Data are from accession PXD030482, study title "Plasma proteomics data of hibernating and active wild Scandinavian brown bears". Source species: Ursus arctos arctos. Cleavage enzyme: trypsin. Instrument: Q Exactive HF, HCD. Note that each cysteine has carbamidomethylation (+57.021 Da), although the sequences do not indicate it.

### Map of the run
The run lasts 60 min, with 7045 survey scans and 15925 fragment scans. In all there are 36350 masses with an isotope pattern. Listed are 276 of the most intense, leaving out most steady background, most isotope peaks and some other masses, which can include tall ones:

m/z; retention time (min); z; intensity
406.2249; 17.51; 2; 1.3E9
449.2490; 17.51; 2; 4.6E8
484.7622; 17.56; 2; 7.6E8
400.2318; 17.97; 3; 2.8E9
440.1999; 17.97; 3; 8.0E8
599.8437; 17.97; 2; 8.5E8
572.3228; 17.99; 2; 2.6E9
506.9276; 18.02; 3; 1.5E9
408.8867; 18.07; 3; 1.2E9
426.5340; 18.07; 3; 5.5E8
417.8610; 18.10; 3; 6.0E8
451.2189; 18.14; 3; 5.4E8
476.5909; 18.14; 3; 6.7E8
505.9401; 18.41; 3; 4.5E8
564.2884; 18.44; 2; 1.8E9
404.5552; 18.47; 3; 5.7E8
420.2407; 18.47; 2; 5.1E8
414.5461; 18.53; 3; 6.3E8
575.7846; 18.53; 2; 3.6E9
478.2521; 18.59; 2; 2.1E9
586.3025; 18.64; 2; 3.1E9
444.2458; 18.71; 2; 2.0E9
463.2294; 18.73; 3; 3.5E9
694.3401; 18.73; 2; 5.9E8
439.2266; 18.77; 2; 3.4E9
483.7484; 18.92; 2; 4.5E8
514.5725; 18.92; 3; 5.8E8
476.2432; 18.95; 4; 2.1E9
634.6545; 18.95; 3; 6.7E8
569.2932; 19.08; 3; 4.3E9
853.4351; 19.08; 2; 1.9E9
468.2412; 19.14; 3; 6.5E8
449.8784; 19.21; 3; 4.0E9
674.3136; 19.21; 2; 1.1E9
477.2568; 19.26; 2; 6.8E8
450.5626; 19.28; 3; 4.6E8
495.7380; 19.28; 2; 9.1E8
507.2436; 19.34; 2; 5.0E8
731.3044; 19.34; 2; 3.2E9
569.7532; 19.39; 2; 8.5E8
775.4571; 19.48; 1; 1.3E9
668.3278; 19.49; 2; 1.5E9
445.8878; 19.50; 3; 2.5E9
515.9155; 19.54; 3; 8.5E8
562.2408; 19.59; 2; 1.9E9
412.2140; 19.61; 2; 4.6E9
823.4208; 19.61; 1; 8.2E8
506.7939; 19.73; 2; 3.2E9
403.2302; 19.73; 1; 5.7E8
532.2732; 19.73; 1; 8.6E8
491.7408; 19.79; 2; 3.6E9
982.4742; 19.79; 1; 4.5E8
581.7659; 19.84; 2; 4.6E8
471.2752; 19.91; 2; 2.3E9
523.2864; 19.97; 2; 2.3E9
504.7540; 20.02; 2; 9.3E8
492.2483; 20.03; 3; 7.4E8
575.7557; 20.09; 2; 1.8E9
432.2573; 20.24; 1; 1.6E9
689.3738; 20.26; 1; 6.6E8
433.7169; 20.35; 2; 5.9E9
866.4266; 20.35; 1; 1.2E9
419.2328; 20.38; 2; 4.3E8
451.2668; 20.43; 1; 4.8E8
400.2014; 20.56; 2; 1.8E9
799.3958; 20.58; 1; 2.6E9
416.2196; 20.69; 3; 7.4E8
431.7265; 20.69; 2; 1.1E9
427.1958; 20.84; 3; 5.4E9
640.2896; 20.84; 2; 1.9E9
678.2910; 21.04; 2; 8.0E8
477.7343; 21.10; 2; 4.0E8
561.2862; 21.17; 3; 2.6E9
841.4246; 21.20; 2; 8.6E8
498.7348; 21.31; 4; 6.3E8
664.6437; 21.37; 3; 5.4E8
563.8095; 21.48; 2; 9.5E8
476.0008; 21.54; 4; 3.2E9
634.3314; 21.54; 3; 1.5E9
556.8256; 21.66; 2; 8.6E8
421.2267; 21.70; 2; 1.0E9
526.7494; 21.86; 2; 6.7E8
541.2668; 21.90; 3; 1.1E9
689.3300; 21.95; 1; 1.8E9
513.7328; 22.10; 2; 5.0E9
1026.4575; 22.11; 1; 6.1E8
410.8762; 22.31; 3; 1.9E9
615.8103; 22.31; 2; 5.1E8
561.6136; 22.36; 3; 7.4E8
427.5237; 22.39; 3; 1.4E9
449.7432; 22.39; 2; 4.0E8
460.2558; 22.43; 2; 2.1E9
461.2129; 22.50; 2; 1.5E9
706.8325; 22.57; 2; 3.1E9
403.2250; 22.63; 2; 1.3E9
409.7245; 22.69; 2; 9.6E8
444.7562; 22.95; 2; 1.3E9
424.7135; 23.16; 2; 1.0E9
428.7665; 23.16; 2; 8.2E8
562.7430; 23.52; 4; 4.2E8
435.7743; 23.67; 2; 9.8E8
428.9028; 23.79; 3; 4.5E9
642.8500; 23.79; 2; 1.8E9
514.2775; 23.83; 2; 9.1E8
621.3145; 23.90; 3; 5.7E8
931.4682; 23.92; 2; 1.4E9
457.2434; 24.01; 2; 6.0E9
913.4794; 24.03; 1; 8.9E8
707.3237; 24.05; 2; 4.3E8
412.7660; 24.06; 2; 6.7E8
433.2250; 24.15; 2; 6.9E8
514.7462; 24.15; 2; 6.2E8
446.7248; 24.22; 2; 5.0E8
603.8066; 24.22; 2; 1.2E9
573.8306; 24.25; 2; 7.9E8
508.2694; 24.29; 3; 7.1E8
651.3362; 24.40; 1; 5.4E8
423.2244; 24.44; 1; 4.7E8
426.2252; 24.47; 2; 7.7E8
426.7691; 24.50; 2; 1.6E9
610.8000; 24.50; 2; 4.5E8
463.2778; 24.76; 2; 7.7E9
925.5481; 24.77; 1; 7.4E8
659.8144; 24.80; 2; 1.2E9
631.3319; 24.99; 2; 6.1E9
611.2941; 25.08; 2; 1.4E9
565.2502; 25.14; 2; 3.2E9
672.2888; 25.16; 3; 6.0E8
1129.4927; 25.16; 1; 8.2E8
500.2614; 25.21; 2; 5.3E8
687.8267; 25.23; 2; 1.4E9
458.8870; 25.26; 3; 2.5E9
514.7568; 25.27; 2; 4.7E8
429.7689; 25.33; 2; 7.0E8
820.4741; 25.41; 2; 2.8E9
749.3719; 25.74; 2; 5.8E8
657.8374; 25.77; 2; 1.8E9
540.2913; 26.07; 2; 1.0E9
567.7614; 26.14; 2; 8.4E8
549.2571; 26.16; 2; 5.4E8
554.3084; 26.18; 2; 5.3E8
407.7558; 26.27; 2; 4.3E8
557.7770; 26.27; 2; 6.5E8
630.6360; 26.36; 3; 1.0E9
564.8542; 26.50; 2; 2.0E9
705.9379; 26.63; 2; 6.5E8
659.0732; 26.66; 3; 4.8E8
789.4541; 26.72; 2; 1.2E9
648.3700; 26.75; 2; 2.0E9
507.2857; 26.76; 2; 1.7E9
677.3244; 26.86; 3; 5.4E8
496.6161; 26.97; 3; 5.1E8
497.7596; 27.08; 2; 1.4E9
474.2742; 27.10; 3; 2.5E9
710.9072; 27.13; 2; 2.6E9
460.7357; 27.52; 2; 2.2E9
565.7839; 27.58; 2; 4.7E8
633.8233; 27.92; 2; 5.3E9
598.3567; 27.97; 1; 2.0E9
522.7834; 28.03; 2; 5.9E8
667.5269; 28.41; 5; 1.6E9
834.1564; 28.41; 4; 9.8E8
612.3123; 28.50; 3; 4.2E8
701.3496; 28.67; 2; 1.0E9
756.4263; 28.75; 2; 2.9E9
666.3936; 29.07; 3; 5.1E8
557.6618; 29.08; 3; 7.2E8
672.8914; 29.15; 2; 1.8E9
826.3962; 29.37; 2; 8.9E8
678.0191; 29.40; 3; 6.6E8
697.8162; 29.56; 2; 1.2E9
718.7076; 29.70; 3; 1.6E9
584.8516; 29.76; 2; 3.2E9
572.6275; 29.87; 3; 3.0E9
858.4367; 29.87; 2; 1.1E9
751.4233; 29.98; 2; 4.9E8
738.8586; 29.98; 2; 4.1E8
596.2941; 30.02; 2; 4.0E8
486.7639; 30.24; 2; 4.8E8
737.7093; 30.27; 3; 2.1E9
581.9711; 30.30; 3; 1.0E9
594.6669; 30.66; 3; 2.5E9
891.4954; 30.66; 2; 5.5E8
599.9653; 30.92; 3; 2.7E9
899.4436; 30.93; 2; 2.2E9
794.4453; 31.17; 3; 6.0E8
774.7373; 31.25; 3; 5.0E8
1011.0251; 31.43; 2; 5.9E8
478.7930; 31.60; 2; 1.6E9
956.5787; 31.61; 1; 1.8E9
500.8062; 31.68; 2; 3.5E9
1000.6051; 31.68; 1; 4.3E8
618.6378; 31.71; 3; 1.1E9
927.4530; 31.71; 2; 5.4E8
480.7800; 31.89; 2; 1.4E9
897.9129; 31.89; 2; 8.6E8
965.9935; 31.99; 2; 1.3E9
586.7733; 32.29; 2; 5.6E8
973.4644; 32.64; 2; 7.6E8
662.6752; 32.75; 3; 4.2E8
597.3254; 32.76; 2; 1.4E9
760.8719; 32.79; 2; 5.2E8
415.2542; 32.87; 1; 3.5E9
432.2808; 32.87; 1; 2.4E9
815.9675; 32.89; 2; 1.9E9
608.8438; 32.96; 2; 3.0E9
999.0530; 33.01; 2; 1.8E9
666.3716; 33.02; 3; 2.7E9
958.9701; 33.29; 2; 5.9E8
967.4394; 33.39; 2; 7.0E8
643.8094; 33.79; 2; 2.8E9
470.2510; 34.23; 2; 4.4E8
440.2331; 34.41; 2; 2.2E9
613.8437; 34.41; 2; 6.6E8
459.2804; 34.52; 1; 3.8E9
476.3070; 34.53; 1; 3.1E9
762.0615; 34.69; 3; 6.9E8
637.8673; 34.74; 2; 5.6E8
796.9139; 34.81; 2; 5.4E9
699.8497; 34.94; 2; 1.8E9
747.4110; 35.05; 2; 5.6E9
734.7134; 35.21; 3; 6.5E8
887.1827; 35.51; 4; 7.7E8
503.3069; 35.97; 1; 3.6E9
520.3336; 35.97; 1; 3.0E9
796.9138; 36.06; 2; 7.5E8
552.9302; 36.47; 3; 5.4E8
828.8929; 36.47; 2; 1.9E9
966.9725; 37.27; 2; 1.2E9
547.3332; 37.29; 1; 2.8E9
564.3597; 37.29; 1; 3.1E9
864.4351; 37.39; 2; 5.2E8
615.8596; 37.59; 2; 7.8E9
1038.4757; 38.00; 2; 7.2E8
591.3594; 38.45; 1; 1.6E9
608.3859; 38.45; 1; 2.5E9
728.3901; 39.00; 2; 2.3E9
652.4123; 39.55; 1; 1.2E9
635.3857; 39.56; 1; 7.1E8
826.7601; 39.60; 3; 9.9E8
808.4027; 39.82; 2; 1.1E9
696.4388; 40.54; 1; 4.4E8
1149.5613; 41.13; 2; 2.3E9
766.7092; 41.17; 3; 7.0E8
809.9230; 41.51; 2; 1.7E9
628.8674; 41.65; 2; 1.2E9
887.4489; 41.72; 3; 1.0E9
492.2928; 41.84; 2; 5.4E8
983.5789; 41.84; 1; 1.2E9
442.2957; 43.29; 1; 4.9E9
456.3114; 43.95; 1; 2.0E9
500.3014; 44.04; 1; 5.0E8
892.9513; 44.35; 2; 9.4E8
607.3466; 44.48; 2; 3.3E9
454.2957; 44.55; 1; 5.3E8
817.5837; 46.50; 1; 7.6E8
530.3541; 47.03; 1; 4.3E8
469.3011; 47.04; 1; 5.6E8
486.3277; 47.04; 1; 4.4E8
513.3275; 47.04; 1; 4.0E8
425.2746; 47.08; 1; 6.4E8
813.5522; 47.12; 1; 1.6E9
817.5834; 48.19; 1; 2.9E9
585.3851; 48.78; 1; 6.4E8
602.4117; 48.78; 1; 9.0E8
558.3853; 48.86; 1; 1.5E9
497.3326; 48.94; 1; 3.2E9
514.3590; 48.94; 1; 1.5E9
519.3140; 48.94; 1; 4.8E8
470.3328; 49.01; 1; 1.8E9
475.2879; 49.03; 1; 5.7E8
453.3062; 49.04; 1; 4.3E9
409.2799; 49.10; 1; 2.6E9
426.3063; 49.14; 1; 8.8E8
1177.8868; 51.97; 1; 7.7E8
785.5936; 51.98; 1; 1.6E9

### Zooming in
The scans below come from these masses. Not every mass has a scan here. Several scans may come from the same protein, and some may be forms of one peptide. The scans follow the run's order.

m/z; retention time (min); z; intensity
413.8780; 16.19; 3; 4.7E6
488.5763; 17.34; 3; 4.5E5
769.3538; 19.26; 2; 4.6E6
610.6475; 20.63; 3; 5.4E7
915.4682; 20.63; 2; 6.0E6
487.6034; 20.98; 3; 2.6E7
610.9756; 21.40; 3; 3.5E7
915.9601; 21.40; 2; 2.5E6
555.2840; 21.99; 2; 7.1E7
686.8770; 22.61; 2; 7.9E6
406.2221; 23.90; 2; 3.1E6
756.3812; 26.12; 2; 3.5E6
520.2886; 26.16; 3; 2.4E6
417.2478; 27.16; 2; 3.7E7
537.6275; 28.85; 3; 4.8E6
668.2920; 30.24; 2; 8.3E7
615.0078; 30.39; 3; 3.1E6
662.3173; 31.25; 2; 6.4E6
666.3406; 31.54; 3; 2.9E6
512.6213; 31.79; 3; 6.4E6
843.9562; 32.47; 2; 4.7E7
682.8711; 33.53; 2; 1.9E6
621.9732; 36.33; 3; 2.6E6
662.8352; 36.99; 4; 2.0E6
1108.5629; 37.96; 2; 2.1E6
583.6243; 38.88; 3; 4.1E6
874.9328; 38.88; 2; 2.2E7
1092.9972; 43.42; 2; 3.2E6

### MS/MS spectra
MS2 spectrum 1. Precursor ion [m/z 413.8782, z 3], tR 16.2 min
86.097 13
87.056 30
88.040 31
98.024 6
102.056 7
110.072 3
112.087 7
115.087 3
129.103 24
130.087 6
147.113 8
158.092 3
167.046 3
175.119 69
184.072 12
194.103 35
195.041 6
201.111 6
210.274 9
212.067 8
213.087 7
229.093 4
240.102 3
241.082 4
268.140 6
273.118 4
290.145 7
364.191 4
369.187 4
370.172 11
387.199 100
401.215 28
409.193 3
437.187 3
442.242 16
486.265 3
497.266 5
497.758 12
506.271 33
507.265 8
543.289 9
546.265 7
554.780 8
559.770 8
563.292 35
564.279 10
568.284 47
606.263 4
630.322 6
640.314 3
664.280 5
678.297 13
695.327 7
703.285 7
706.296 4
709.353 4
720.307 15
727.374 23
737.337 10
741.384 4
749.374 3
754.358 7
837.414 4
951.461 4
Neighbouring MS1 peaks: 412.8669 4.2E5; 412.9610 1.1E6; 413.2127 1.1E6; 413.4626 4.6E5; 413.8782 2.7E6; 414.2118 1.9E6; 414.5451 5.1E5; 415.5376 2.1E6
Fragment ions: 175.119 [y1+ +R], 290.145 [y2+ +D], 387.199 [y3+ +P], 194.103 [y3++], 741.384 [y7+], 506.271 [y9++ +NR], 563.292 [y10++ +N], 229.093 [b2+ +NN], 158.092 [y1-NH3+], 273.118 [y2-NH3+], 369.187 [y3-H2O+], 370.172 [y3-NH3+], 497.266 [y9-H2O++], 497.758 [y9-NH3++], 554.780 [y10-NH3++], 212.067 [b2-NH3+], 87.056 [a1+], 213.087 [internal-PD], 86.097 [Imm-L/I], 88.040 [Imm-D], 112.087 [Imm-R-NH3]
Peptide call: NNNRPSGIPDR - 0.99
Protein: Ig-like domain-containing protein (A0A452TR36, Ursus maritimus)

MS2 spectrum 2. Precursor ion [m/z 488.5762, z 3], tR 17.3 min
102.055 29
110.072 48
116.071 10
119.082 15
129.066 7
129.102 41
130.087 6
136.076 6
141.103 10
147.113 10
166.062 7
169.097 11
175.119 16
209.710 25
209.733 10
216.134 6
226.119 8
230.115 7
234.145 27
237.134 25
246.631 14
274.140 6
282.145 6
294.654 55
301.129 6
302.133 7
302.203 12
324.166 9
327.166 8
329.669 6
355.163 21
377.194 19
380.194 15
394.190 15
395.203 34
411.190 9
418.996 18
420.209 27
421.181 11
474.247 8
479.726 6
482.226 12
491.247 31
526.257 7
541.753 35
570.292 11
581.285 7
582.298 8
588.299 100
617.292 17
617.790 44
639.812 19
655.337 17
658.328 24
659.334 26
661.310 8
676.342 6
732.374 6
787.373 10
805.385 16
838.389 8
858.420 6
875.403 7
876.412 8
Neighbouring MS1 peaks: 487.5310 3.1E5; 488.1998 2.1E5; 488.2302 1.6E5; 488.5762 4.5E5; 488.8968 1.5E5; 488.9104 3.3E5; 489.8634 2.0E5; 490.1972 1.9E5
Fragment ions: 147.113 [y1+ +K], 234.145 [y2+ +S], 420.209 [y4+ +GE], 491.247 [y5+ +A], 588.299 [y6+ +P], 294.654 [y6++], 659.334 [y7+ +A], 875.403 [y9+ +SE], 237.134 [b2+ +VH], 324.166 [b3+ +S], 395.203 [b4+ +A], 246.631 [b5++ +P], 676.342 [b7+ +PS], 805.385 [b8+ +E], 876.412 [b9+ +A], 129.102 [y1-H2O+], 130.087 [y1-NH3+], 216.134 [y2-H2O+], 570.292 [y6-H2O+], 526.257 [y11-H2O++], 377.194 [b4-H2O+], 474.247 [b5-H2O+], 658.328 [b7-H2O+], 329.669 [b7-H2O++], 787.373 [b8-H2O+], 394.190 [b8-H2O++], 858.420 [b9-H2O+], 129.066 [internal-AG], 141.103 [internal-AP-CO], 169.097 [internal-AP], 226.119 [internal-PAG], 282.145 [internal-PPS], 355.163 [internal-PAGE], 411.190 [internal-PPSE], 482.226 [internal-PPSEA], 102.055 [Imm-E], 110.072 [Imm-H]
Peptide call: VHSAPPSEAPAGESK - 0.99
Protein: 14 kDa phosphohistidine phosphatase (PHPT1, A0A452QBB3, Ursus americanus)

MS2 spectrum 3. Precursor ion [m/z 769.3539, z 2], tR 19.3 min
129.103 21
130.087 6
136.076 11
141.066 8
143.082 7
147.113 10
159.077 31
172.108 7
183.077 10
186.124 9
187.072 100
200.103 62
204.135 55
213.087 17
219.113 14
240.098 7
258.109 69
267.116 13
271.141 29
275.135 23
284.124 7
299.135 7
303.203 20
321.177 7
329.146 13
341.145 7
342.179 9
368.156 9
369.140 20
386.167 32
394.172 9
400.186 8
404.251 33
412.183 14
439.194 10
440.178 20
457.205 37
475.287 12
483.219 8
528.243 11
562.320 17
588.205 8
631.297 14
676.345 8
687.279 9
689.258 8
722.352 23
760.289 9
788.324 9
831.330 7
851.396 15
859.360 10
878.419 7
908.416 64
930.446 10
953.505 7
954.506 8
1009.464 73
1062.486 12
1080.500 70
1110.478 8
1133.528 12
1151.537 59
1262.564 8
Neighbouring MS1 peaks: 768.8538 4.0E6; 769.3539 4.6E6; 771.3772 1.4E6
Fragment ions: 147.113 [y1+ +K], 204.135 [y2+ +G], 303.203 [y3+ +V], 404.251 [y4+ +T], 475.287 [y5+ +A], 562.320 [y6+ +S], 722.352 [y7+ +C], 851.396 [y8+ +E], 908.416 [y9+ +G], 1009.464 [y10+ +T], 1080.500 [y11+ +A], 1151.537 [y12+ +A], 187.072 [b2+ +DA], 258.109 [b3+ +A], 386.167 [b4+ +Q], 457.205 [b5+ +A], 528.243 [b6+ +A], 129.103 [y1-H2O+], 130.087 [y1-NH3+], 186.124 [y2-H2O+], 1062.486 [y11-H2O+], 1133.528 [y12-H2O+], 1262.564 [y13-NH3+], 631.297 [y13-H2O++], 240.098 [b3-H2O+], 368.156 [b4-H2O+], 369.140 [b4-NH3+], 439.194 [b5-H2O+], 440.178 [b5-NH3+], 159.077 [a2+], 143.082 [internal-AA], 172.108 [internal-AQ-CO], 200.103 [internal-AQ], 271.141 [internal-AAQ], 342.179 [internal-AAQA]
Peptide call: DAAQAATGECSATVGK via the M+1 peak - 0.99
Protein: Thiol proteinase inhibitor (KNG1, A0A384D9F9, Ursus maritimus)

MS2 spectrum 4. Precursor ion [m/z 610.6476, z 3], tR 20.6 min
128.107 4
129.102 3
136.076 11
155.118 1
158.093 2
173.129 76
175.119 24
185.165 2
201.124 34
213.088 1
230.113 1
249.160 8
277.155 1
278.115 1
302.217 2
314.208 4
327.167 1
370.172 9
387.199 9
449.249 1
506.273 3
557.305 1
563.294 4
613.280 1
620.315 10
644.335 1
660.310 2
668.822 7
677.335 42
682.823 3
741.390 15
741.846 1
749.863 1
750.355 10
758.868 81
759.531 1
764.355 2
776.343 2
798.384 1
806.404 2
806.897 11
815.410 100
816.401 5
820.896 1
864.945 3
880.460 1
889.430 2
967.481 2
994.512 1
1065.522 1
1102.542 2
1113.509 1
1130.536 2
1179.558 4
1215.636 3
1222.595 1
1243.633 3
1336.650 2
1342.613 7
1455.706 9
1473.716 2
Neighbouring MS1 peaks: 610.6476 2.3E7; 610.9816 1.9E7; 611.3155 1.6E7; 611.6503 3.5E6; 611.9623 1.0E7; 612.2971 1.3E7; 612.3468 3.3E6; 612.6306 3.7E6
Compared with scan 1, this peptide measures about 590.31 Da heavier. The peaks in common include scan 1's y1+, y3+, y7+, y9++ and y10++.
Fragment ions: 175.119 [y1+ +R], 387.199 [y3+ +PD], 557.305 [y5+ +GI], 644.335 [y6+ +S], 741.390 [y7+ +P], 449.249 [y8++ +R], 506.273 [y9++ +N], 563.294 [y10++ +N], 620.315 [y11++ +N], 677.335 [y12++ +N], 758.868 [y13++ +Y], 815.410 [y14++ +I], 864.945 [y15++ +V], 201.124 [b2+ +TV], 314.208 [b3+ +I], 158.093 [y1-NH3+], 370.172 [y3-NH3+], 880.460 [y8-NH3+], 994.512 [y9-NH3+], 1222.595 [y11-NH3+], 668.822 [y12-NH3++], 749.863 [y13-H2O++], 750.355 [y13-NH3++], 806.404 [y14-H2O++], 806.897 [y14-NH3++], 173.129 [a2+], 213.088 [internal-PD], 249.160 [internal-IY-CO], 277.155 [internal-IY], 278.115 [internal-YN], 136.076 [Imm-Y]
Peptide call: TVIYNNNNRPSGIPDR - 0.99
Protein: Ig-like domain-containing protein (A0A452TR36, Ursus maritimus)

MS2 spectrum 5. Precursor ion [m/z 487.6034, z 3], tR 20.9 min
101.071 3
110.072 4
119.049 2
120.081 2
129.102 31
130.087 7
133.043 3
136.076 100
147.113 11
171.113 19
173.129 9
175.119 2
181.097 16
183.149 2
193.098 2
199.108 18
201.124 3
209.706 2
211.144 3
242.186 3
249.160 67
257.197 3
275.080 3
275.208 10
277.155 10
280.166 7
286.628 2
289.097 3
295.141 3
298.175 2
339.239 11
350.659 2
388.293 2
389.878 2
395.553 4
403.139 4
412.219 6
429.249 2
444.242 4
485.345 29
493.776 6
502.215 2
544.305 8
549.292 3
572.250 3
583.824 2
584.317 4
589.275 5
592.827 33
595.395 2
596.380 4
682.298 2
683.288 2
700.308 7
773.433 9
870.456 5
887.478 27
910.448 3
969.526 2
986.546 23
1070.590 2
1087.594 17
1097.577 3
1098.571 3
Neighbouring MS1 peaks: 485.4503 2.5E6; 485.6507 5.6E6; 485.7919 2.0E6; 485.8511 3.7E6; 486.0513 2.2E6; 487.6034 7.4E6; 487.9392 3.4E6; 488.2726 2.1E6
Fragment ions: 147.113 [y1+ +K], 275.208 [y2+ +K], 388.293 [y3+ +L], 485.345 [y4+ +P], 773.433 [y6+ +CQ], 887.478 [y7+ +N], 444.242 [y7++], 986.546 [y8+ +V], 493.776 [y8++], 1087.594 [y9+ +T], 544.305 [y9++], 592.827 [y10++ +P], 395.553 [y10+++], 277.155 [b2+ +IY], 129.102 [y1-H2O+], 130.087 [y1-NH3+], 257.197 [y2-H2O+], 596.380 [y5-NH3+], 870.456 [y7-NH3+], 969.526 [y8-NH3+], 583.824 [y10-H2O++], 584.317 [y10-NH3++], 249.160 [a2+], 171.113 [internal-PT-CO], 173.129 [internal-TV-CO], 181.097 [internal-PT-H2O], 183.149 [internal-PL-CO], 199.108 [internal-PT], 201.124 [internal-TV], 211.144 [internal-PL], 242.186 [internal-LK], 275.080 [internal-NC], 280.166 [internal-PTV-H2O], 289.097 [internal-CQ], 298.175 [internal-PTV], 339.239 [internal-PLK], 403.139 [internal-NCQ], 412.219 [internal-PTVN], 572.250 [internal-PTVNC], 700.308 [internal-PTVNCQ], 101.071 [Imm-Q], 133.043 [Imm-C(cam)], 136.076 [Imm-Y]
Peptide call: IYPTVNCQPLKK - 0.99
Protein: Thiol proteinase inhibitor (KNG1, A0A384D9F9, Ursus maritimus)

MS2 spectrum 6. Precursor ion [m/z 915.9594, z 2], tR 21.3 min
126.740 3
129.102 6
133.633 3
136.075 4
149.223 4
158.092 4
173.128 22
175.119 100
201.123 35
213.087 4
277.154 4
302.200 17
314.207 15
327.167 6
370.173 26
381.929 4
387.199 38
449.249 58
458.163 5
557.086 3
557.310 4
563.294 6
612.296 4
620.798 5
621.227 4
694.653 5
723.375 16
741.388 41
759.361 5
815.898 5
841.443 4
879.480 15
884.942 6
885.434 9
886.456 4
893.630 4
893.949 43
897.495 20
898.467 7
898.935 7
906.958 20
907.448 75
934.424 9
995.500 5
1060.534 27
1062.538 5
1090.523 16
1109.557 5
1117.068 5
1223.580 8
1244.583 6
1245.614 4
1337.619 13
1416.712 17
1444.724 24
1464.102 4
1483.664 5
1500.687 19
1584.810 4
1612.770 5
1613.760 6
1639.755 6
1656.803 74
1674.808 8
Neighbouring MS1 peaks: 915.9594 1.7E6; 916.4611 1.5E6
Compared with scan 4, the neutral mass is about 0.98 Da heavier. Recurring here: scan 4's b2+, b3+, y1+, y3+, y5+, y7+ and y8++. Moved by the same mass, divided by the ion's charge: that scan's y11++ to 620.798, y13++ to 759.361, y14++ to 815.898.
Fragment ions: 175.119 [y1+ +R], 387.199 [y3+ +PD], 557.310 [y5+ +GI], 741.388 [y7+ +PS], 897.495 [y8+ +R], 449.249 [y8++], 620.798 [y11++ +NNN[+0.9840]], 759.361 [y13++ +YN], 815.898 [y14++ +I], 201.123 [b2+ +TV], 314.207 [b3+ +I], 934.424 [b8+], 1090.523 [b9+ +R], 1444.724 [b13+], 1656.803 [b15+ +PD], 158.092 [y1-NH3+], 370.173 [y3-NH3+], 723.375 [y7-H2O+], 879.480 [y8-H2O+], 995.500 [y9-NH3+], 1223.580 [y11-NH3+], 612.296 [y11-NH3++], 1337.619 [y12-NH3+], 1500.687 [y13-NH3+], 1612.770 [y14-H2O+], 1613.760 [y14-NH3+], 1639.755 [b15-NH3+], 173.128 [a2+], 1062.538 [a9+], 906.958 [prec-H2O++], 907.448 [prec-NH3++], 213.087 [internal-PD], 277.154 [internal-IY], 458.163 [internal-NNNN[+0.9840]], 136.075 [Imm-Y]
Peptide call: TVIYNNNN[+0.9840]RPSGIPDR - 0.99
Protein: Ig-like domain-containing protein (A0A452TR36, Ursus maritimus)

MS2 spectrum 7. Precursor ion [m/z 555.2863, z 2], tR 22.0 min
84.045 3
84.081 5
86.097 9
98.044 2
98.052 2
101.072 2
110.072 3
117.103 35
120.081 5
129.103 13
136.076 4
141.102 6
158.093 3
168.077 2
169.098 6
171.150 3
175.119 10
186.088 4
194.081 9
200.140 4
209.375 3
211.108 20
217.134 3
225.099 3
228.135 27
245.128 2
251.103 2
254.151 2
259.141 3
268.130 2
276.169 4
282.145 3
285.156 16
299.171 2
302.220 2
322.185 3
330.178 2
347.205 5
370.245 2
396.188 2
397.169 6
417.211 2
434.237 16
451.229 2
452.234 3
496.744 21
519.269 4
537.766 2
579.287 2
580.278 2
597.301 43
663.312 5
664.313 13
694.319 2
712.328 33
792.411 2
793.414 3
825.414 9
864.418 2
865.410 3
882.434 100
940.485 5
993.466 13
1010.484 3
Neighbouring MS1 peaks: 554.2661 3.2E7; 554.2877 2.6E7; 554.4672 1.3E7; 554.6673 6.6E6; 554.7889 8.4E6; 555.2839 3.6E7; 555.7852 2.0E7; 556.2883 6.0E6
Fragment ions: 175.119 [y1+ +R], 276.169 [y2+ +T], 347.205 [y3+ +A], 434.237 [y4+ +S], 597.301 [y5+ +Y], 712.328 [y6+ +D], 825.414 [y7+ +L], 882.434 [y8+ +G], 1010.484 [y9+ +Q], 228.135 [b2+ +VQ], 285.156 [b3+ +G], 158.093 [y1-NH3+], 259.141 [y2-NH3+], 330.178 [y3-NH3+], 417.211 [y4-NH3+], 579.287 [y5-H2O+], 580.278 [y5-NH3+], 694.319 [y6-H2O+], 864.418 [y8-H2O+], 865.410 [y8-NH3+], 993.466 [y9-NH3+], 496.744 [y9-H2O++], 211.108 [b2-NH3+], 268.130 [b3-NH3+], 200.140 [a2+], 186.088 [internal-QG], 251.103 [internal-YS], 299.171 [internal-QGL], 84.045 [Imm-Q-NH3], 86.097 [Imm-L/I], 101.072 [Imm-Q], 136.076 [Imm-Y]
Peptide call: VQGLDYSATR - 0.99
Protein: Inter-alpha-trypsin inhibitor heavy chain 4 (ITIH4, A0A452RB11, Ursus americanus)

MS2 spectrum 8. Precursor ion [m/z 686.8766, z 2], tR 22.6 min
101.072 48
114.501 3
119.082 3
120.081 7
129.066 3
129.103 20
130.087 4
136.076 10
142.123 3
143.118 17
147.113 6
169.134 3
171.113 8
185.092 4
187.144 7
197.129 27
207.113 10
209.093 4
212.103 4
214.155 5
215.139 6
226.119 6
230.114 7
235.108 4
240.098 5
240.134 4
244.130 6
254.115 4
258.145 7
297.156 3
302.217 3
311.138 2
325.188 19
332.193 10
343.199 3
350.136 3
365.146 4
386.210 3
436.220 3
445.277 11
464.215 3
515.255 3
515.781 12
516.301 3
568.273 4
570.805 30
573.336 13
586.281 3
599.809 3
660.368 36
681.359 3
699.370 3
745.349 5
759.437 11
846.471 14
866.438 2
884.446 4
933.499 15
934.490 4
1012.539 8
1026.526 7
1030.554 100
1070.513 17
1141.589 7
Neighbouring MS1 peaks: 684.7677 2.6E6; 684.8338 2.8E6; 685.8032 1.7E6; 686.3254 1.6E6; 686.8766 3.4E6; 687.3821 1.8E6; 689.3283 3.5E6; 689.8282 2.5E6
Fragment ions: 147.113 [y1+ +K], 332.193 [y3+ +GQ], 445.277 [y4+ +L], 573.336 [y6+ +GA], 660.368 [y7+ +S], 759.437 [y8+ +V], 846.471 [y9+ +S], 933.499 [y10+ +S], 1030.554 [y11+ +P], 515.781 [y11++], 215.139 [b2+ +LT], 343.199 [b3+ +Q], 129.103 [y1-H2O+], 130.087 [y1-NH3+], 258.145 [y2-NH3+], 1012.539 [y11-H2O+], 1141.589 [y12-NH3+], 570.805 [y12-H2O++], 197.129 [b2-H2O+], 325.188 [b3-H2O+], 187.144 [a2+], 129.066 [internal-GA], 143.118 [internal-LG-CO], 171.113 [internal-LG], 185.092 [internal-PS], 212.103 [internal-TQ-H2O], 226.119 [internal-QP], 230.114 [internal-TQ], 244.130 [internal-VSG], 101.072 [Imm-Q]
Peptide call: LTQPSSVSGALGQK - 0.99
Protein: Ig-like domain-containing protein (A0A452TR36, Ursus maritimus)

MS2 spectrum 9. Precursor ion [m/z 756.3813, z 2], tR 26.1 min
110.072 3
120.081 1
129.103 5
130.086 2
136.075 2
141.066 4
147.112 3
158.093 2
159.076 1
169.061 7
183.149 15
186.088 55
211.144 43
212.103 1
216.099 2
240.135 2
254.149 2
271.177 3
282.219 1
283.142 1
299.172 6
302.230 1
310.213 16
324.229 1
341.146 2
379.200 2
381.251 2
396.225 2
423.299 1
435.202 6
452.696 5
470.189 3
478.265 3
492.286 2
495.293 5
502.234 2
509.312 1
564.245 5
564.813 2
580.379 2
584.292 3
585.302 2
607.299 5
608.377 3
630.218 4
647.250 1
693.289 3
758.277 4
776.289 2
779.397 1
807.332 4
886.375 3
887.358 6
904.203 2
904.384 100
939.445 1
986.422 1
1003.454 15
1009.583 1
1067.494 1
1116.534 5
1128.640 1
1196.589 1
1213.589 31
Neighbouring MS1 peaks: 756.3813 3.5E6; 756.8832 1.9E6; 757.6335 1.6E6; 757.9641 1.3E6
Fragment ions: 147.112 [y1+ +K], 435.202 [y3+ +CQ], 564.245 [y4+ +E], 693.289 [y5+ +E], 807.332 [y6+ +N], 904.384 [y7+ +P], 452.696 [y7++], 1003.454 [y8+ +V], 502.234 [y8++], 1116.534 [y9+ +L], 1213.589 [y10+ +P], 607.299 [y10++], 186.088 [b2+ +AN], 299.172 [b3+ +I], 396.225 [b4+ +P], 509.312 [b5+ +L], 608.377 [b6+ +V], 129.103 [y1-H2O+], 130.086 [y1-NH3+], 886.375 [y7-H2O+], 887.358 [y7-NH3+], 986.422 [y8-NH3+], 169.061 [b2-NH3+], 379.200 [b4-NH3+], 492.286 [b5-NH3+], 158.093 [a2+], 271.177 [a3+], 580.379 [a6+], 183.149 [internal-IP-CO], 211.144 [internal-IP], 212.103 [internal-PN], 310.213 [internal-PLV], 324.229 [internal-IPL], 341.146 [internal-PNE], 423.299 [internal-IPLV], 470.189 [internal-PNEE], 630.218 [internal-PNEEC], 758.277 [internal-PNEECQ]
Peptide call: ANIPLVPNEECQK - 0.99
Protein: Plasma kallikrein (KLKB1, A0A452RK69, Ursus americanus)

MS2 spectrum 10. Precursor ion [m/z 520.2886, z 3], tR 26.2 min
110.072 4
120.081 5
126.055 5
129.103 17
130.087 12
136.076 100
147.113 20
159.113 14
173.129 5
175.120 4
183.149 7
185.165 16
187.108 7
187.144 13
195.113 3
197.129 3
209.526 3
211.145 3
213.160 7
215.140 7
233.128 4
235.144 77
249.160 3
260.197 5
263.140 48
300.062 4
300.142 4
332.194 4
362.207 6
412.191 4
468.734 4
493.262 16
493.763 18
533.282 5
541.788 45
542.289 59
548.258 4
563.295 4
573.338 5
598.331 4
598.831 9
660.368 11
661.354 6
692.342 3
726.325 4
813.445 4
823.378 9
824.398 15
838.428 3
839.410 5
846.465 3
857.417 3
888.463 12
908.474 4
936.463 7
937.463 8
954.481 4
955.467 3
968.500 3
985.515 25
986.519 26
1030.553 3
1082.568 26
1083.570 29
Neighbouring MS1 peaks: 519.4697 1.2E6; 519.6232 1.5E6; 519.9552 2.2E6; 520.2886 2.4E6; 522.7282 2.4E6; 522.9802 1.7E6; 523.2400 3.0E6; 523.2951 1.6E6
Compared with scan 8, this peptide measures about 186.11 Da heavier. Recurring here: scan 8's y1+, y3+, y6+, y7+, y9+ and y11+.
Fragment ions: 147.113 [y1+ +K], 332.194 [y3+ +GQ], 573.338 [y6+ +GAL], 660.368 [y7+ +S], 846.465 [y9+ +SV], 1030.553 [y11+ +PS], 187.108 [b2+ +SV], 986.519 [b10+], 129.103 [y1-H2O+], 130.087 [y1-NH3+], 968.500 [b10-H2O+], 159.113 [a2+]
Peptide call: SVLTQPSSVSGALGQK - 0.70
Protein: Ig-like domain-containing protein (A0A452TR36, Ursus maritimus), if the peptide is right

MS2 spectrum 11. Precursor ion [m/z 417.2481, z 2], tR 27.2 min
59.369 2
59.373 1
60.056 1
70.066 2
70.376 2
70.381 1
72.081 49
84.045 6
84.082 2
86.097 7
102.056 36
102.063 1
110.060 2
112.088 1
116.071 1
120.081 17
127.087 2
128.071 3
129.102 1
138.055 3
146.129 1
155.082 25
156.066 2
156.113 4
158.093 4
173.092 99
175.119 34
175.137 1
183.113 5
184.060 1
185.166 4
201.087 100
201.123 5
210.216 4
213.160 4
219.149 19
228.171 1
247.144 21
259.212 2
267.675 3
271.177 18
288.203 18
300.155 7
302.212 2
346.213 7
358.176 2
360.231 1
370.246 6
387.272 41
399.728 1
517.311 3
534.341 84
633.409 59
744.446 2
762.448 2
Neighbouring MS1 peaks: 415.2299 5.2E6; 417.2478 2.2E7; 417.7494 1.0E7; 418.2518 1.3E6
Fragment ions: 175.119 [y1+ +R], 288.203 [y2+ +I], 387.272 [y3+ +V], 534.341 [y4+ +F], 267.675 [y4++], 633.409 [y5+ +V], 762.448 [y6+ +E], 201.087 [b2+ +AE], 300.155 [b3+ +V], 158.093 [y1-NH3+], 271.177 [y2-NH3+], 370.246 [y3-NH3+], 517.311 [y4-NH3+], 744.446 [y6-H2O+], 173.092 [a2+], 185.166 [internal-VI-CO], 213.160 [internal-VI], 219.149 [internal-VF-CO], 247.144 [internal-VF], 346.213 [internal-VFV], 360.231 [internal-FVI], 72.081 [Imm-V], 84.045 [Imm-E-H2O], 86.097 [Imm-L/I], 102.056 [Imm-E], 112.088 [Imm-R-NH3], 120.081 [Imm-F]
Peptide call: AEVFVIR - 0.99
Protein: Thiol proteinase inhibitor (KNG1, A0A384D9F9, Ursus maritimus)

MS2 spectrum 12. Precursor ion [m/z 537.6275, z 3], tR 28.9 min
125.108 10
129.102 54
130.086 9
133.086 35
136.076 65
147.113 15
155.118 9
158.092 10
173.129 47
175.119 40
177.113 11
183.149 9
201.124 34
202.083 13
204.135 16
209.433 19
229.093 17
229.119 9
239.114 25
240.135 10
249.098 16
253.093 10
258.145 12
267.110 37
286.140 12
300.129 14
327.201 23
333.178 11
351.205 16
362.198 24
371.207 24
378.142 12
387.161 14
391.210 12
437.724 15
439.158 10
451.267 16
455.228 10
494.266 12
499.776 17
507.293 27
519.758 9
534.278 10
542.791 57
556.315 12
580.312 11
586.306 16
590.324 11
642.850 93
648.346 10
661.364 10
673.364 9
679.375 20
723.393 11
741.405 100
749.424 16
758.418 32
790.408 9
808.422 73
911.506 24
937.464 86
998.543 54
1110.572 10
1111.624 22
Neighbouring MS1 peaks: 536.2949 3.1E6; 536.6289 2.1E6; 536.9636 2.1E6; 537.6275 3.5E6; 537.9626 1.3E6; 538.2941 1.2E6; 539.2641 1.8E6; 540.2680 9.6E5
Fragment ions: 147.113 [y1+ +K], 204.135 [y2+ +G], 351.205 [y3+ +F], 507.293 [y5+ +GV], 741.405 [y7+ +PH], 371.207 [y7++], 911.506 [y9+ +GL], 998.543 [y10+ +S], 499.776 [y10++], 1111.624 [y11+ +L], 556.315 [y11++], 201.124 [b2+ +LS], 129.102 [y1-H2O+], 130.086 [y1-NH3+], 173.129 [a2+], 240.135 [internal-LSG-H2O], 258.145 [internal-LSG], 300.129 [internal-NNA], 387.161 [internal-SNNA], 391.210 [internal-PHGV]
Peptide call: LSNNALSGLPHGVFGK - 0.99
Protein: Carboxypeptidase N subunit 2 (CPN2, A0A8M1F2X0, Ursus maritimus)

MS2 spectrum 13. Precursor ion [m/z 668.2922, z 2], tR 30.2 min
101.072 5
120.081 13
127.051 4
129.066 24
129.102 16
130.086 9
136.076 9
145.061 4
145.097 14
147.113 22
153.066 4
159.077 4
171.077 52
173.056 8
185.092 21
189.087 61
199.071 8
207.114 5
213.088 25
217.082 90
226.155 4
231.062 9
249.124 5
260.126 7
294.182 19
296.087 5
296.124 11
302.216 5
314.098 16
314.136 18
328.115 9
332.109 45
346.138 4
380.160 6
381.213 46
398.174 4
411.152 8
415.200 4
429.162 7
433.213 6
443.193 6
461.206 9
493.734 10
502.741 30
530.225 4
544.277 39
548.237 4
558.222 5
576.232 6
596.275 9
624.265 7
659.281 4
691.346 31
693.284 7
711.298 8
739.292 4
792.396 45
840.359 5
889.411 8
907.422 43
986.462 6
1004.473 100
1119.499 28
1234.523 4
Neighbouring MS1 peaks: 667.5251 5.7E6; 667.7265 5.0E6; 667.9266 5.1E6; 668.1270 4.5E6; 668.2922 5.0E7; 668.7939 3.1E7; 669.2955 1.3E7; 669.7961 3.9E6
Fragment ions: 147.113 [y1+ +K], 294.182 [y2+ +F], 381.213 [y3+ +S], 544.277 [y4+ +Y], 691.346 [y5+ +F], 792.396 [y6+ +T], 907.422 [y7+ +D], 1004.473 [y8+ +P], 502.741 [y8++], 1119.499 [y9+ +D], 1234.523 [y10+ +D], 217.082 [b2+ +TD], 332.109 [b3+ +D], 429.162 [b4+ +P], 129.102 [y1-H2O+], 130.086 [y1-NH3+], 889.411 [y7-H2O+], 986.462 [y8-H2O+], 493.734 [y8-H2O++], 199.071 [b2-H2O+], 314.098 [b3-H2O+], 411.152 [b4-H2O+], 189.087 [a2+], 659.281 [prec-H2O++], 185.092 [internal-DP-CO], 213.088 [internal-DP], 231.062 [internal-DD], 249.124 [internal-TF], 296.124 [internal-PDT-H2O], 314.136 [internal-PDT], 328.115 [internal-DDP], 380.160 [internal-FYS-H2O], 398.174 [internal-FYS], 461.206 [internal-PDTF], 624.265 [internal-PDTFY], 711.298 [internal-PDTFYS], 120.081 [Imm-F], 136.076 [Imm-Y]
Peptide call: TDDPDTFYSFK - 0.99
Protein: Thiol proteinase inhibitor (KNG1, A0A384D9F9, Ursus maritimus)

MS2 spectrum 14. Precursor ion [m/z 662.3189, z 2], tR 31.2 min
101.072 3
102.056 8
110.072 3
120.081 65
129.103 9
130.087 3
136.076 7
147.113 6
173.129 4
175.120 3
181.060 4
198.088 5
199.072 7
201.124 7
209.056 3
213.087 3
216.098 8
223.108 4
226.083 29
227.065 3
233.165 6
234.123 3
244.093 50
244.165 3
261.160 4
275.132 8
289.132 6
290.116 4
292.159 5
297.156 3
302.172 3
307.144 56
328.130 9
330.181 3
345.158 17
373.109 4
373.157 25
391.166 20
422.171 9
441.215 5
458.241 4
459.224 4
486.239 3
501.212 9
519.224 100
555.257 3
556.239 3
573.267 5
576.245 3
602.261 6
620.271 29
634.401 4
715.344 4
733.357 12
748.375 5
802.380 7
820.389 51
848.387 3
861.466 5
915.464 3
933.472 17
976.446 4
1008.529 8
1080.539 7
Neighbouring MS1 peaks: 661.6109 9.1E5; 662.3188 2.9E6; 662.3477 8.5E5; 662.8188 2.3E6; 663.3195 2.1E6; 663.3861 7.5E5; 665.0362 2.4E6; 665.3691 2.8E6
Fragment ions: 147.113 [y1+ +K], 307.144 [y2+ +C], 422.171 [y3+ +D], 519.224 [y4+ +P], 620.271 [y5+ +T], 733.357 [y6+ +L], 820.389 [y7+ +S], 933.472 [y8+ +L], 1080.539 [y9+ +F], 244.093 [b2+ +EN], 391.166 [b3+ +F], 129.103 [y1-H2O+], 130.087 [y1-NH3+], 289.132 [y2-H2O+], 290.116 [y2-NH3+], 501.212 [y4-H2O+], 602.261 [y5-H2O+], 715.344 [y6-H2O+], 802.380 [y7-H2O+], 915.464 [y8-H2O+], 226.083 [b2-H2O+], 227.065 [b2-NH3+], 486.239 [b4-H2O+], 573.267 [b5-H2O+], 102.056 [a1+], 216.098 [a2+], 173.129 [internal-LS-CO], 201.124 [internal-LS], 213.087 [internal-PD], 233.165 [internal-FL-CO], 261.160 [internal-FL], 302.172 [internal-SLT], 120.081 [Imm-F]
Peptide call: ENFLSLTPDCK - 0.99
Protein: Thiol proteinase inhibitor (KNG1, A0A384D9F9, Ursus maritimus)

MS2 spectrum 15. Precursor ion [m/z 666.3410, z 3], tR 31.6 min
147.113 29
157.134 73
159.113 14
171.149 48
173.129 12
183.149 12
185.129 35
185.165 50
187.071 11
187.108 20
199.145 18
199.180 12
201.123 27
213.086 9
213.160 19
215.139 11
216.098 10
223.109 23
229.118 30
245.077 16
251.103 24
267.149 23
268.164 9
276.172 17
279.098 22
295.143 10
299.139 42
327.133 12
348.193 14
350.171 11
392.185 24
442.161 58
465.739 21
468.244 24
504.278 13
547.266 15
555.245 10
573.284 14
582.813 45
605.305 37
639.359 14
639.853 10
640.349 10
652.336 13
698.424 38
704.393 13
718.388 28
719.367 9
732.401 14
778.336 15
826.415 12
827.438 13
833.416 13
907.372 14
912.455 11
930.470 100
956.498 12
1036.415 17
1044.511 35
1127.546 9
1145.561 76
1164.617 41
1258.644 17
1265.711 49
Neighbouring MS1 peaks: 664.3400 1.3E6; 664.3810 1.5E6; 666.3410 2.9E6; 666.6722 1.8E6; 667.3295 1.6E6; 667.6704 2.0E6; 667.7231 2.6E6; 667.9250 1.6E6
Fragment ions: 147.113 [y1+ +K], 468.244 [y4+ +GTY], 605.305 [y5+ +H], 718.388 [y6+ +I], 833.416 [y7+ +D], 930.470 [y8+ +P], 465.739 [y8++], 1044.511 [y9+ +N], 1145.561 [y10+ +T], 573.284 [y10++], 1258.644 [y11+ +I], 185.129 [b2+ +AL], 348.193 [b3+ +Y], 912.455 [y8-H2O+], 1127.546 [y10-H2O+], 157.134 [a2+], 327.133 [internal-NPD], 392.185 [internal-YDL], 442.161 [internal-YYD], 555.245 [internal-LYYD]
Peptide call: ALYYDLITNPDIHGTYK - 0.99
Protein: Serpin family F member 1 (SERPINF1, A0A452RL00, Ursus americanus)

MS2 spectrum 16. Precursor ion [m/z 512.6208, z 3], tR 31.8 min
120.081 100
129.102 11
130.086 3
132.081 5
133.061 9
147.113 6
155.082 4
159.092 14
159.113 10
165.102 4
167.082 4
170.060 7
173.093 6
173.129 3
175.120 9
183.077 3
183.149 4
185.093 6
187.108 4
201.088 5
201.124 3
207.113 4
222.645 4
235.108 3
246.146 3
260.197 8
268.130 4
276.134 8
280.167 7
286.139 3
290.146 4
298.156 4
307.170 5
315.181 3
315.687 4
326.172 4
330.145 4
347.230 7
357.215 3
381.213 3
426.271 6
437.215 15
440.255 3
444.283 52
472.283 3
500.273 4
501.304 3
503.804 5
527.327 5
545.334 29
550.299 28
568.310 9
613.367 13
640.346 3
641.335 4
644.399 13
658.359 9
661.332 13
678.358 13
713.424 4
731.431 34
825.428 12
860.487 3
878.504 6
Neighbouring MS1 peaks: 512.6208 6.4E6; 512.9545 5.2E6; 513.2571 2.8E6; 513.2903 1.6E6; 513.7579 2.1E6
Fragment ions: 147.113 [y1+ +K], 260.197 [y2+ +L], 347.230 [y3+ +S], 444.283 [y4+ +P], 222.645 [y4++], 545.334 [y5+ +T], 644.399 [y6+ +V], 731.431 [y7+ +S], 878.504 [y8+ +F], 315.181 [b2+ +WK], 658.359 [b5+ +ETL], 129.102 [y1-H2O+], 130.086 [y1-NH3+], 426.271 [y4-H2O+], 527.327 [y5-H2O+], 713.424 [y7-H2O+], 357.215 [y7-H2O++], 860.487 [y8-H2O+], 298.156 [b2-NH3+], 640.346 [b5-H2O+], 641.335 [b5-NH3+], 159.113 [internal-SV-CO], 167.082 [internal-PS-H2O], 173.129 [internal-VT-CO], 185.093 [internal-PS], 187.108 [internal-SV], 201.124 [internal-VT], 207.113 [internal-FS-CO], 235.108 [internal-FS], 268.130 [internal-TPS-H2O], 286.139 [internal-TPS], 120.081 [Imm-F], 159.092 [Imm-W]
Peptide call: WKETLFSVTPSLK - 0.99
Protein: Inter-alpha-trypsin inhibitor heavy chain 4 (ITIH4, A0A452RB11, Ursus americanus)

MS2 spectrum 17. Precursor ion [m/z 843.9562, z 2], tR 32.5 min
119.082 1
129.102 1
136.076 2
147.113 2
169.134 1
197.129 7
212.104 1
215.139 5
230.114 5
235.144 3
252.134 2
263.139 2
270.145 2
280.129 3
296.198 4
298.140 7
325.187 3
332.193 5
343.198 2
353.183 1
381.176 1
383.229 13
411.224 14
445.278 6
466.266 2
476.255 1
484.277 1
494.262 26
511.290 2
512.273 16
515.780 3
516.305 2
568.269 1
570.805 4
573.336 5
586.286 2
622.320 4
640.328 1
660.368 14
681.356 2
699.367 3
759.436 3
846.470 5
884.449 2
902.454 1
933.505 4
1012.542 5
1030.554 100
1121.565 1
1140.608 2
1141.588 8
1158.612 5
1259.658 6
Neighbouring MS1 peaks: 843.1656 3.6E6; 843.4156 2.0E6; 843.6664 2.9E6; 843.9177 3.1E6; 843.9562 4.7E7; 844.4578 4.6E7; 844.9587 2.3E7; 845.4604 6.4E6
Relative to scan 8, this peptide measures about 314.16 Da heavier. Shared peaks include scan 8's y4+, y6+, y7+, y8+, y9+, y10+, y11+ and y11++.
Fragment ions: 147.113 [y1+ +K], 332.193 [y3+ +GQ], 445.278 [y4+ +L], 573.336 [y6+ +GA], 660.368 [y7+ +S], 759.436 [y8+ +V], 846.470 [y9+ +S], 933.505 [y10+ +S], 1030.554 [y11+ +P], 515.780 [y11++], 1158.612 [y12+ +Q], 1259.658 [y13+ +T], 129.102 [y1-H2O+], 1012.542 [y11-H2O+], 1140.608 [y12-H2O+], 1141.588 [y12-NH3+], 570.805 [y12-H2O++], 298.140 [b3-NH3+], 411.224 [b4-NH3+], 511.290 [b5-H2O+], 512.273 [b5-NH3+], 640.328 [b6-NH3+], 197.129 [internal-LT-H2O], 212.104 [internal-TQ-H2O], 215.139 [internal-LT], 230.114 [internal-TQ], 325.187 [internal-LTQ-H2O], 343.198 [internal-LTQ]
Peptide call: QSVLTQPSSVSGALGQK - 0.99
Protein: Ig-like domain-containing protein (A0A452TR36, Ursus maritimus)

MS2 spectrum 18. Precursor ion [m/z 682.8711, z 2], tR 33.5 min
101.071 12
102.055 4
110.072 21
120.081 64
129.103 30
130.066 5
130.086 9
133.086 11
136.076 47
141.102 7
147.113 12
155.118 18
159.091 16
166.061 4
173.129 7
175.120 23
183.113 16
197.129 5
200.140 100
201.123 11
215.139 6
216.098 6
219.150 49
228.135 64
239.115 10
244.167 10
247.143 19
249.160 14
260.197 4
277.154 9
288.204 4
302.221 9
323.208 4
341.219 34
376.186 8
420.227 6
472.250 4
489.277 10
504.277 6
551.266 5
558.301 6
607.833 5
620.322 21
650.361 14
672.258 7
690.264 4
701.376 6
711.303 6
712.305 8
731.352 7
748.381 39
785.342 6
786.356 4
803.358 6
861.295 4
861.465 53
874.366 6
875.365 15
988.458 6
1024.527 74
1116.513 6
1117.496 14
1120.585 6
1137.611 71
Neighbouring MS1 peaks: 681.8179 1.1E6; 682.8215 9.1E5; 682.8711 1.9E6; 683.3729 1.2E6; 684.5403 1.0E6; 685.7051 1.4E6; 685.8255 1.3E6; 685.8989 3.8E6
Fragment ions: no ion series assigned
Peptide call: no peptide assigned

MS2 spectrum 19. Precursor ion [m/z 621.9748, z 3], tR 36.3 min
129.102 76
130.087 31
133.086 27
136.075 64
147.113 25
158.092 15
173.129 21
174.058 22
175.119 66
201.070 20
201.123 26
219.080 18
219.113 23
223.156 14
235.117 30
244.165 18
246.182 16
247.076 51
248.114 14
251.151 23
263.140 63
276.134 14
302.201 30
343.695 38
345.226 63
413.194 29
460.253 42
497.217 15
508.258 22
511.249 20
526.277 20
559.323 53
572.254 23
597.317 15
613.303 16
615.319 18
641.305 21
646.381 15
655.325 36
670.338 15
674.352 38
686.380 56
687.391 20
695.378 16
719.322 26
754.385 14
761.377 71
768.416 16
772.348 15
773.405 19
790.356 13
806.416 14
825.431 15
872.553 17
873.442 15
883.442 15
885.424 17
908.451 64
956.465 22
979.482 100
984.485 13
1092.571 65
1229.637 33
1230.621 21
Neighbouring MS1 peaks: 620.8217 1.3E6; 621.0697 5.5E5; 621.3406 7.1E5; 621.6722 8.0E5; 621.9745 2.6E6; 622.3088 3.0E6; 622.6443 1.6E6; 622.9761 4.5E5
Fragment ions: 175.119 [y1+ +R], 345.226 [y3+ +VA], 460.253 [y4+ +D], 559.323 [y5+ +V], 674.352 [y6+ +D], 761.377 [y7+ +S], 908.451 [y8+ +F], 979.482 [y9+ +A], 1092.571 [y10+ +L], 1229.637 [y11+ +H], 615.319 [y11++], 247.076 [b2+ +MD], 772.348 [b6+], 885.424 [b7+ +L], 956.465 [b8+ +A], 158.092 [y1-NH3+], 670.338 [y12-H2O++], 219.080 [a2+], 219.113 [internal-AF], 223.156 [internal-HL-CO], 251.151 [internal-HL], 276.134 [internal-FQ], 413.194 [internal-FQH], 526.277 [internal-IFQH]
Peptide call: MDIFQHLAFSDVDVAR - 0.99
Protein: Plasma kallikrein (KLKB1, A0A452RK69, Ursus americanus)

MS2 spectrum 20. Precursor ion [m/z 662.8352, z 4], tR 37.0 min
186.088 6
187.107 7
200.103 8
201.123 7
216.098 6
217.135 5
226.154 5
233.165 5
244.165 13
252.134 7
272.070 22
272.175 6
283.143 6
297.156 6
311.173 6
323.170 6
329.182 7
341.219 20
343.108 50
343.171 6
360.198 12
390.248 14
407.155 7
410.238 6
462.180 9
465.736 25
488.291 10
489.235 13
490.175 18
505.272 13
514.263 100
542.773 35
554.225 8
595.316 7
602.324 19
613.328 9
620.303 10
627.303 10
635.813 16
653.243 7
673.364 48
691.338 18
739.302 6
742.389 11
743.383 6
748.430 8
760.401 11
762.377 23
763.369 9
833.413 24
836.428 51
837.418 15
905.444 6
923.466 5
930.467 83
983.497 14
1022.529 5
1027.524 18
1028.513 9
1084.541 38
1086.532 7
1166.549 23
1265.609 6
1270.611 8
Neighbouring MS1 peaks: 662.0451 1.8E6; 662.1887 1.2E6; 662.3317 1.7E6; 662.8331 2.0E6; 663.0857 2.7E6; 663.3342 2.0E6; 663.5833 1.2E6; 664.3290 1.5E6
Fragment ions: 390.248 [y3+ +SKR], 505.272 [y4+ +D], 620.303 [y5+ +D], 691.338 [y6+ +A], 762.377 [y7+ +A], 833.413 [y8+ +A], 930.467 [y9+ +P], 465.736 [y9++], 1027.524 [y10+ +P], 514.263 [y10++], 1084.541 [y11+ +G], 542.773 [y11++], 1270.611 [y12+ +W], 635.813 [y12++], 613.328 [b7+], 760.401 [b8+ +F], 923.466 [b9+ +Y], 1166.549 [b11+ +QD], 1265.609 [b12+ +V], 627.303 [y12-NH3++], 297.156 [b4-H2O+], 410.238 [b5-H2O+], 595.316 [b7-H2O+], 742.389 [b8-H2O+], 743.383 [b8-NH3+], 905.444 [b9-H2O+], 186.088 [internal-GQ], 216.098 [internal-GGT], 252.134 [internal-GPP], 311.173 [internal-PAAA], 323.170 [internal-GPPA], 329.182 [internal-GGTL], 407.155 [internal-YQD], 554.225 [internal-FYQD]
Peptide call: VGGTLGQFYQDVLWGPPAAADDSKR - 0.99
Protein: Inter-alpha-trypsin inhibitor heavy chain 4 (ITIH4, A0A452RB11, Ursus americanus)

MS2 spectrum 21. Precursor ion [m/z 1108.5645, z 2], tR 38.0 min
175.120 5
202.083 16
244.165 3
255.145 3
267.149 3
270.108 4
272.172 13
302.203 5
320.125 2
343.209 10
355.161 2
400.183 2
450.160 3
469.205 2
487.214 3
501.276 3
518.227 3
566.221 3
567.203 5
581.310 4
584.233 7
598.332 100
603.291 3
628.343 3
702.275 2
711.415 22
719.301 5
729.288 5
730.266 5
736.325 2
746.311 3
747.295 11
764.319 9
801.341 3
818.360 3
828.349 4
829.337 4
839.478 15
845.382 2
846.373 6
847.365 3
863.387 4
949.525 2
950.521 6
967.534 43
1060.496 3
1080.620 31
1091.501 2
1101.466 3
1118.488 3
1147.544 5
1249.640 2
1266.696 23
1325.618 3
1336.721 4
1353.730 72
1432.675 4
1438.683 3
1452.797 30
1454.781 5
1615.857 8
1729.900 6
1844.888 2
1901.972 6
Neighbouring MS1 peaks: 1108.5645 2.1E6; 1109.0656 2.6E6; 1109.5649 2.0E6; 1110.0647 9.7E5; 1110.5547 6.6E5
Fragment ions: 175.120 [y1+ +R], 272.172 [y2+ +P], 343.209 [y3+ +A], 501.276 [y5+ +GT], 598.332 [y6+ +P], 711.415 [y7+ +L], 839.478 [y8+ +Q], 967.534 [y9+ +Q], 1080.620 [y10+ +I], 1266.696 [y11+ +W], 1353.730 [y12+ +S], 1452.797 [y13+ +V], 1615.857 [y14+ +Y], 1729.900 [y15+ +N], 1901.972 [y17+ +GD], 202.083 [b2+ +SN], 487.214 [b5+ +IGD], 764.319 [b7+ +NY], 863.387 [b8+ +V], 255.145 [y2-NH3+], 581.310 [y6-NH3+], 949.525 [y9-H2O+], 1336.721 [y12-NH3+], 355.161 [b4-NH3+], 469.205 [b5-H2O+], 584.233 [b6-NH3+], 746.311 [b7-H2O+], 747.295 [b7-NH3+], 845.382 [b8-H2O+], 846.373 [b8-NH3+], 1118.488 [b10-H2O+], 736.325 [a7+], 400.183 [internal-NIGD], 450.160 [internal-GDNY]
Peptide call: SNIGDNYVSWIQQLPGTAPR - 0.99
Protein: Ig-like domain-containing protein (A0A452TR36, Ursus maritimus)

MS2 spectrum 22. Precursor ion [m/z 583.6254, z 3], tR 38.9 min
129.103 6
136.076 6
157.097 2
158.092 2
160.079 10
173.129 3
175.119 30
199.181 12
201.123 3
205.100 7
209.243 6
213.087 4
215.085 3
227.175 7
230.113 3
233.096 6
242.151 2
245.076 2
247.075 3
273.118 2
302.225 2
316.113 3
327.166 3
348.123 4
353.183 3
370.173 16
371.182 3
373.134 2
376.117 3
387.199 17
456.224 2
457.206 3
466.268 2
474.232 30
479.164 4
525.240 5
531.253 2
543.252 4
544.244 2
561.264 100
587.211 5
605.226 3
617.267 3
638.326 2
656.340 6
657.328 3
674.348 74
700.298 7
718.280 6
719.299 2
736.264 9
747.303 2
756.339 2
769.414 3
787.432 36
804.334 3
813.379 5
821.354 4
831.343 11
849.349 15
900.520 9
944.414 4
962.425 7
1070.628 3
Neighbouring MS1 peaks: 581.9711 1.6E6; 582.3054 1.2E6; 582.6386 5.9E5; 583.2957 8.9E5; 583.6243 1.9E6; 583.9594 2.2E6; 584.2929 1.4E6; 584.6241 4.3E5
Fragment ions: 175.119 [y1+ +R], 387.199 [y3+ +PD], 474.232 [y4+ +S], 561.264 [y5+ +S], 674.348 [y6+ +L], 787.432 [y7+ +L], 900.520 [y8+ +L], 1070.628 [y10+ +GL], 233.096 [b2+ +MT], 479.164 [b4+ +MD], 736.264 [b7+ +EAG], 849.349 [b8+ +L], 962.425 [b9+ +L], 158.092 [y1-NH3+], 273.118 [y2-NH3+], 370.173 [y3-NH3+], 456.224 [y4-H2O+], 457.206 [y4-NH3+], 543.252 [y5-H2O+], 656.340 [y6-H2O+], 769.414 [y7-H2O+], 215.085 [b2-H2O+], 831.343 [b8-H2O+], 205.100 [a2+], 821.354 [a8+], 173.129 [internal-LS-CO], 199.181 [internal-LL-CO], 201.123 [internal-LS], 213.087 [internal-PD], 227.175 [internal-LL], 242.151 [internal-AGL], 245.076 [internal-DE], 247.075 [internal-MD], 316.113 [internal-DEA], 348.123 [internal-TMD], 373.134 [internal-DEAG], 376.117 [internal-MDE]
Peptide call: MTMDEAGLLLLSSPDR - 0.99
Protein: Inter-alpha-trypsin inhibitor heavy chain 4 (ITIH4, A0A452RB11, Ursus americanus)

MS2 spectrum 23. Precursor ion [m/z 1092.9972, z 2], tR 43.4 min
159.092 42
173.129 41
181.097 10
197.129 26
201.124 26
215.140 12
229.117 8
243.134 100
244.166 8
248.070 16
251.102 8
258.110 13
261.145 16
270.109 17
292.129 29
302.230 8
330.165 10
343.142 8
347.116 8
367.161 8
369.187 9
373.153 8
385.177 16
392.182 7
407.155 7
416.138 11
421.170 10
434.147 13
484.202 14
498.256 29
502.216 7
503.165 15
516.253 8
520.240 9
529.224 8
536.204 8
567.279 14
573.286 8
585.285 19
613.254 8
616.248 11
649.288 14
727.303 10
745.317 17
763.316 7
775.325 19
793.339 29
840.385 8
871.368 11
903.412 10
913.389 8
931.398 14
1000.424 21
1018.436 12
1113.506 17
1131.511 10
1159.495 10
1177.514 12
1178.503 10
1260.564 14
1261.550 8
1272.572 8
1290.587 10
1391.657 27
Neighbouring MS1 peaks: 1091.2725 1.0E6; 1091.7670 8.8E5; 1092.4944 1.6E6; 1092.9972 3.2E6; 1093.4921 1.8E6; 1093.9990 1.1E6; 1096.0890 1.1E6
Fragment ions: 261.145 [y2+ +EL], 1391.657 [y12+], 229.117 [b2+ +LD], 392.182 [b3+ +Y], 520.240 [b4+ +Q], 649.288 [b5+ +E], 793.339 [b7+ +GS], 1177.514 [b11+], 1290.587 [b12+ +I], 243.134 [y2-H2O+], 775.325 [b7-H2O+], 1159.495 [b11-H2O+], 1272.572 [b12-H2O+], 201.124 [a2+], 330.165 [internal-EIS], 407.155 [internal-DYQ], 421.170 [internal-YQE], 498.256 [internal-PGTEI], 536.204 [internal-DYQE], 585.285 [internal-PGTEIS], 159.092 [Imm-W]
Peptide call: LDYQEGSPGTEISCWSIEL via the M+1 peak - 0.90
Protein: Inter-alpha-trypsin inhibitor heavy chain 4 (ITIH4, A0A452RB11, Ursus americanus)

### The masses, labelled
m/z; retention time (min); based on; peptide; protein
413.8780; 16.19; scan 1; NNNRPSGIPDR; Ig-like domain-containing protein (A0A452TR36)
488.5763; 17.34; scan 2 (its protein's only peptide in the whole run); VHSAPPSEAPAGESK; PHPT1 (rests on one peptide)
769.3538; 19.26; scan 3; DAAQAATGECSATVGK via the M+1 peak; KNG1
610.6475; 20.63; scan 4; TVIYNNNNRPSGIPDR; Ig-like domain-containing protein (A0A452TR36)
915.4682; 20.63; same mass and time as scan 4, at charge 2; TVIYNNNNRPSGIPDR; Ig-like domain-containing protein (A0A452TR36)
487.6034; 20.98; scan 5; IYPTVNCQPLKK; KNG1
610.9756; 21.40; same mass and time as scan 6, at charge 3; TVIYNNNN[+0.9840]RPSGIPDR; Ig-like domain-containing protein (A0A452TR36)
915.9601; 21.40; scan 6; TVIYNNNN[+0.9840]RPSGIPDR; Ig-like domain-containing protein (A0A452TR36)
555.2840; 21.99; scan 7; VQGLDYSATR; ITIH4
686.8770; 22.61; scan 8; LTQPSSVSGALGQK; Ig-like domain-containing protein (A0A452TR36)
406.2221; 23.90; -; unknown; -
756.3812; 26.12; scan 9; ANIPLVPNEECQK; KLKB1
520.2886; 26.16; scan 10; SVLTQPSSVSGALGQK (uncertain); Ig-like domain-containing protein (A0A452TR36), if the peptide is right
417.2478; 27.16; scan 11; AEVFVIR; KNG1
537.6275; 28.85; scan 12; LSNNALSGLPHGVFGK; CPN2
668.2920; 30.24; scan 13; TDDPDTFYSFK; KNG1
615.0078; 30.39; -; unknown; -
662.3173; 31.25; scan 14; ENFLSLTPDCK; KNG1
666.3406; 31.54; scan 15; ALYYDLITNPDIHGTYK; SERPINF1
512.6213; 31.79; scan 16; WKETLFSVTPSLK; ITIH4
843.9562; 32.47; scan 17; QSVLTQPSSVSGALGQK; Ig-like domain-containing protein (A0A452TR36)
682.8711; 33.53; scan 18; unknown; -
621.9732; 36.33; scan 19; MDIFQHLAFSDVDVAR; KLKB1
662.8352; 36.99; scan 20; VGGTLGQFYQDVLWGPPAAADDSKR; ITIH4
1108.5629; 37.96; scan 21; SNIGDNYVSWIQQLPGTAPR; Ig-like domain-containing protein (A0A452TR36)
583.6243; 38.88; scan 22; MTMDEAGLLLLSSPDR; ITIH4
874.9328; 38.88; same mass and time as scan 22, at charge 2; MTMDEAGLLLLSSPDR; ITIH4
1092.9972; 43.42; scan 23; LDYQEGSPGTEISCWSIEL via the M+1 peak; ITIH4

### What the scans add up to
- Scans 1, 4, 6, 8, 17 and 21: 5 peptides of Ig-like domain-containing protein (A0A452TR36, Ursus maritimus). These scans cover residues 1-17 and 27-62 of its 104 residues. Scan 10 may belong here too.
- Scans 3, 5, 11, 13 and 14: 5 peptides of Thiol proteinase inhibitor (KNG1, A0A384D9F9, Ursus maritimus). These scans cover residues 64-74, 97-112, 208-218, 351-357 and 362-373 of its 631 residues.
- Scans 7, 16, 20, 22 and 23: 5 peptides of Inter-alpha-trypsin inhibitor heavy chain 4 (ITIH4, A0A452RB11, Ursus americanus). These scans cover residues 828-856, 885-909, 913-922 and 926-944 of its 944 residues.
- Scans 9 and 19: 2 peptides of Plasma kallikrein (KLKB1, A0A452RK69, Ursus americanus). These scans cover residues 203-218 and 538-550 of its 634 residues.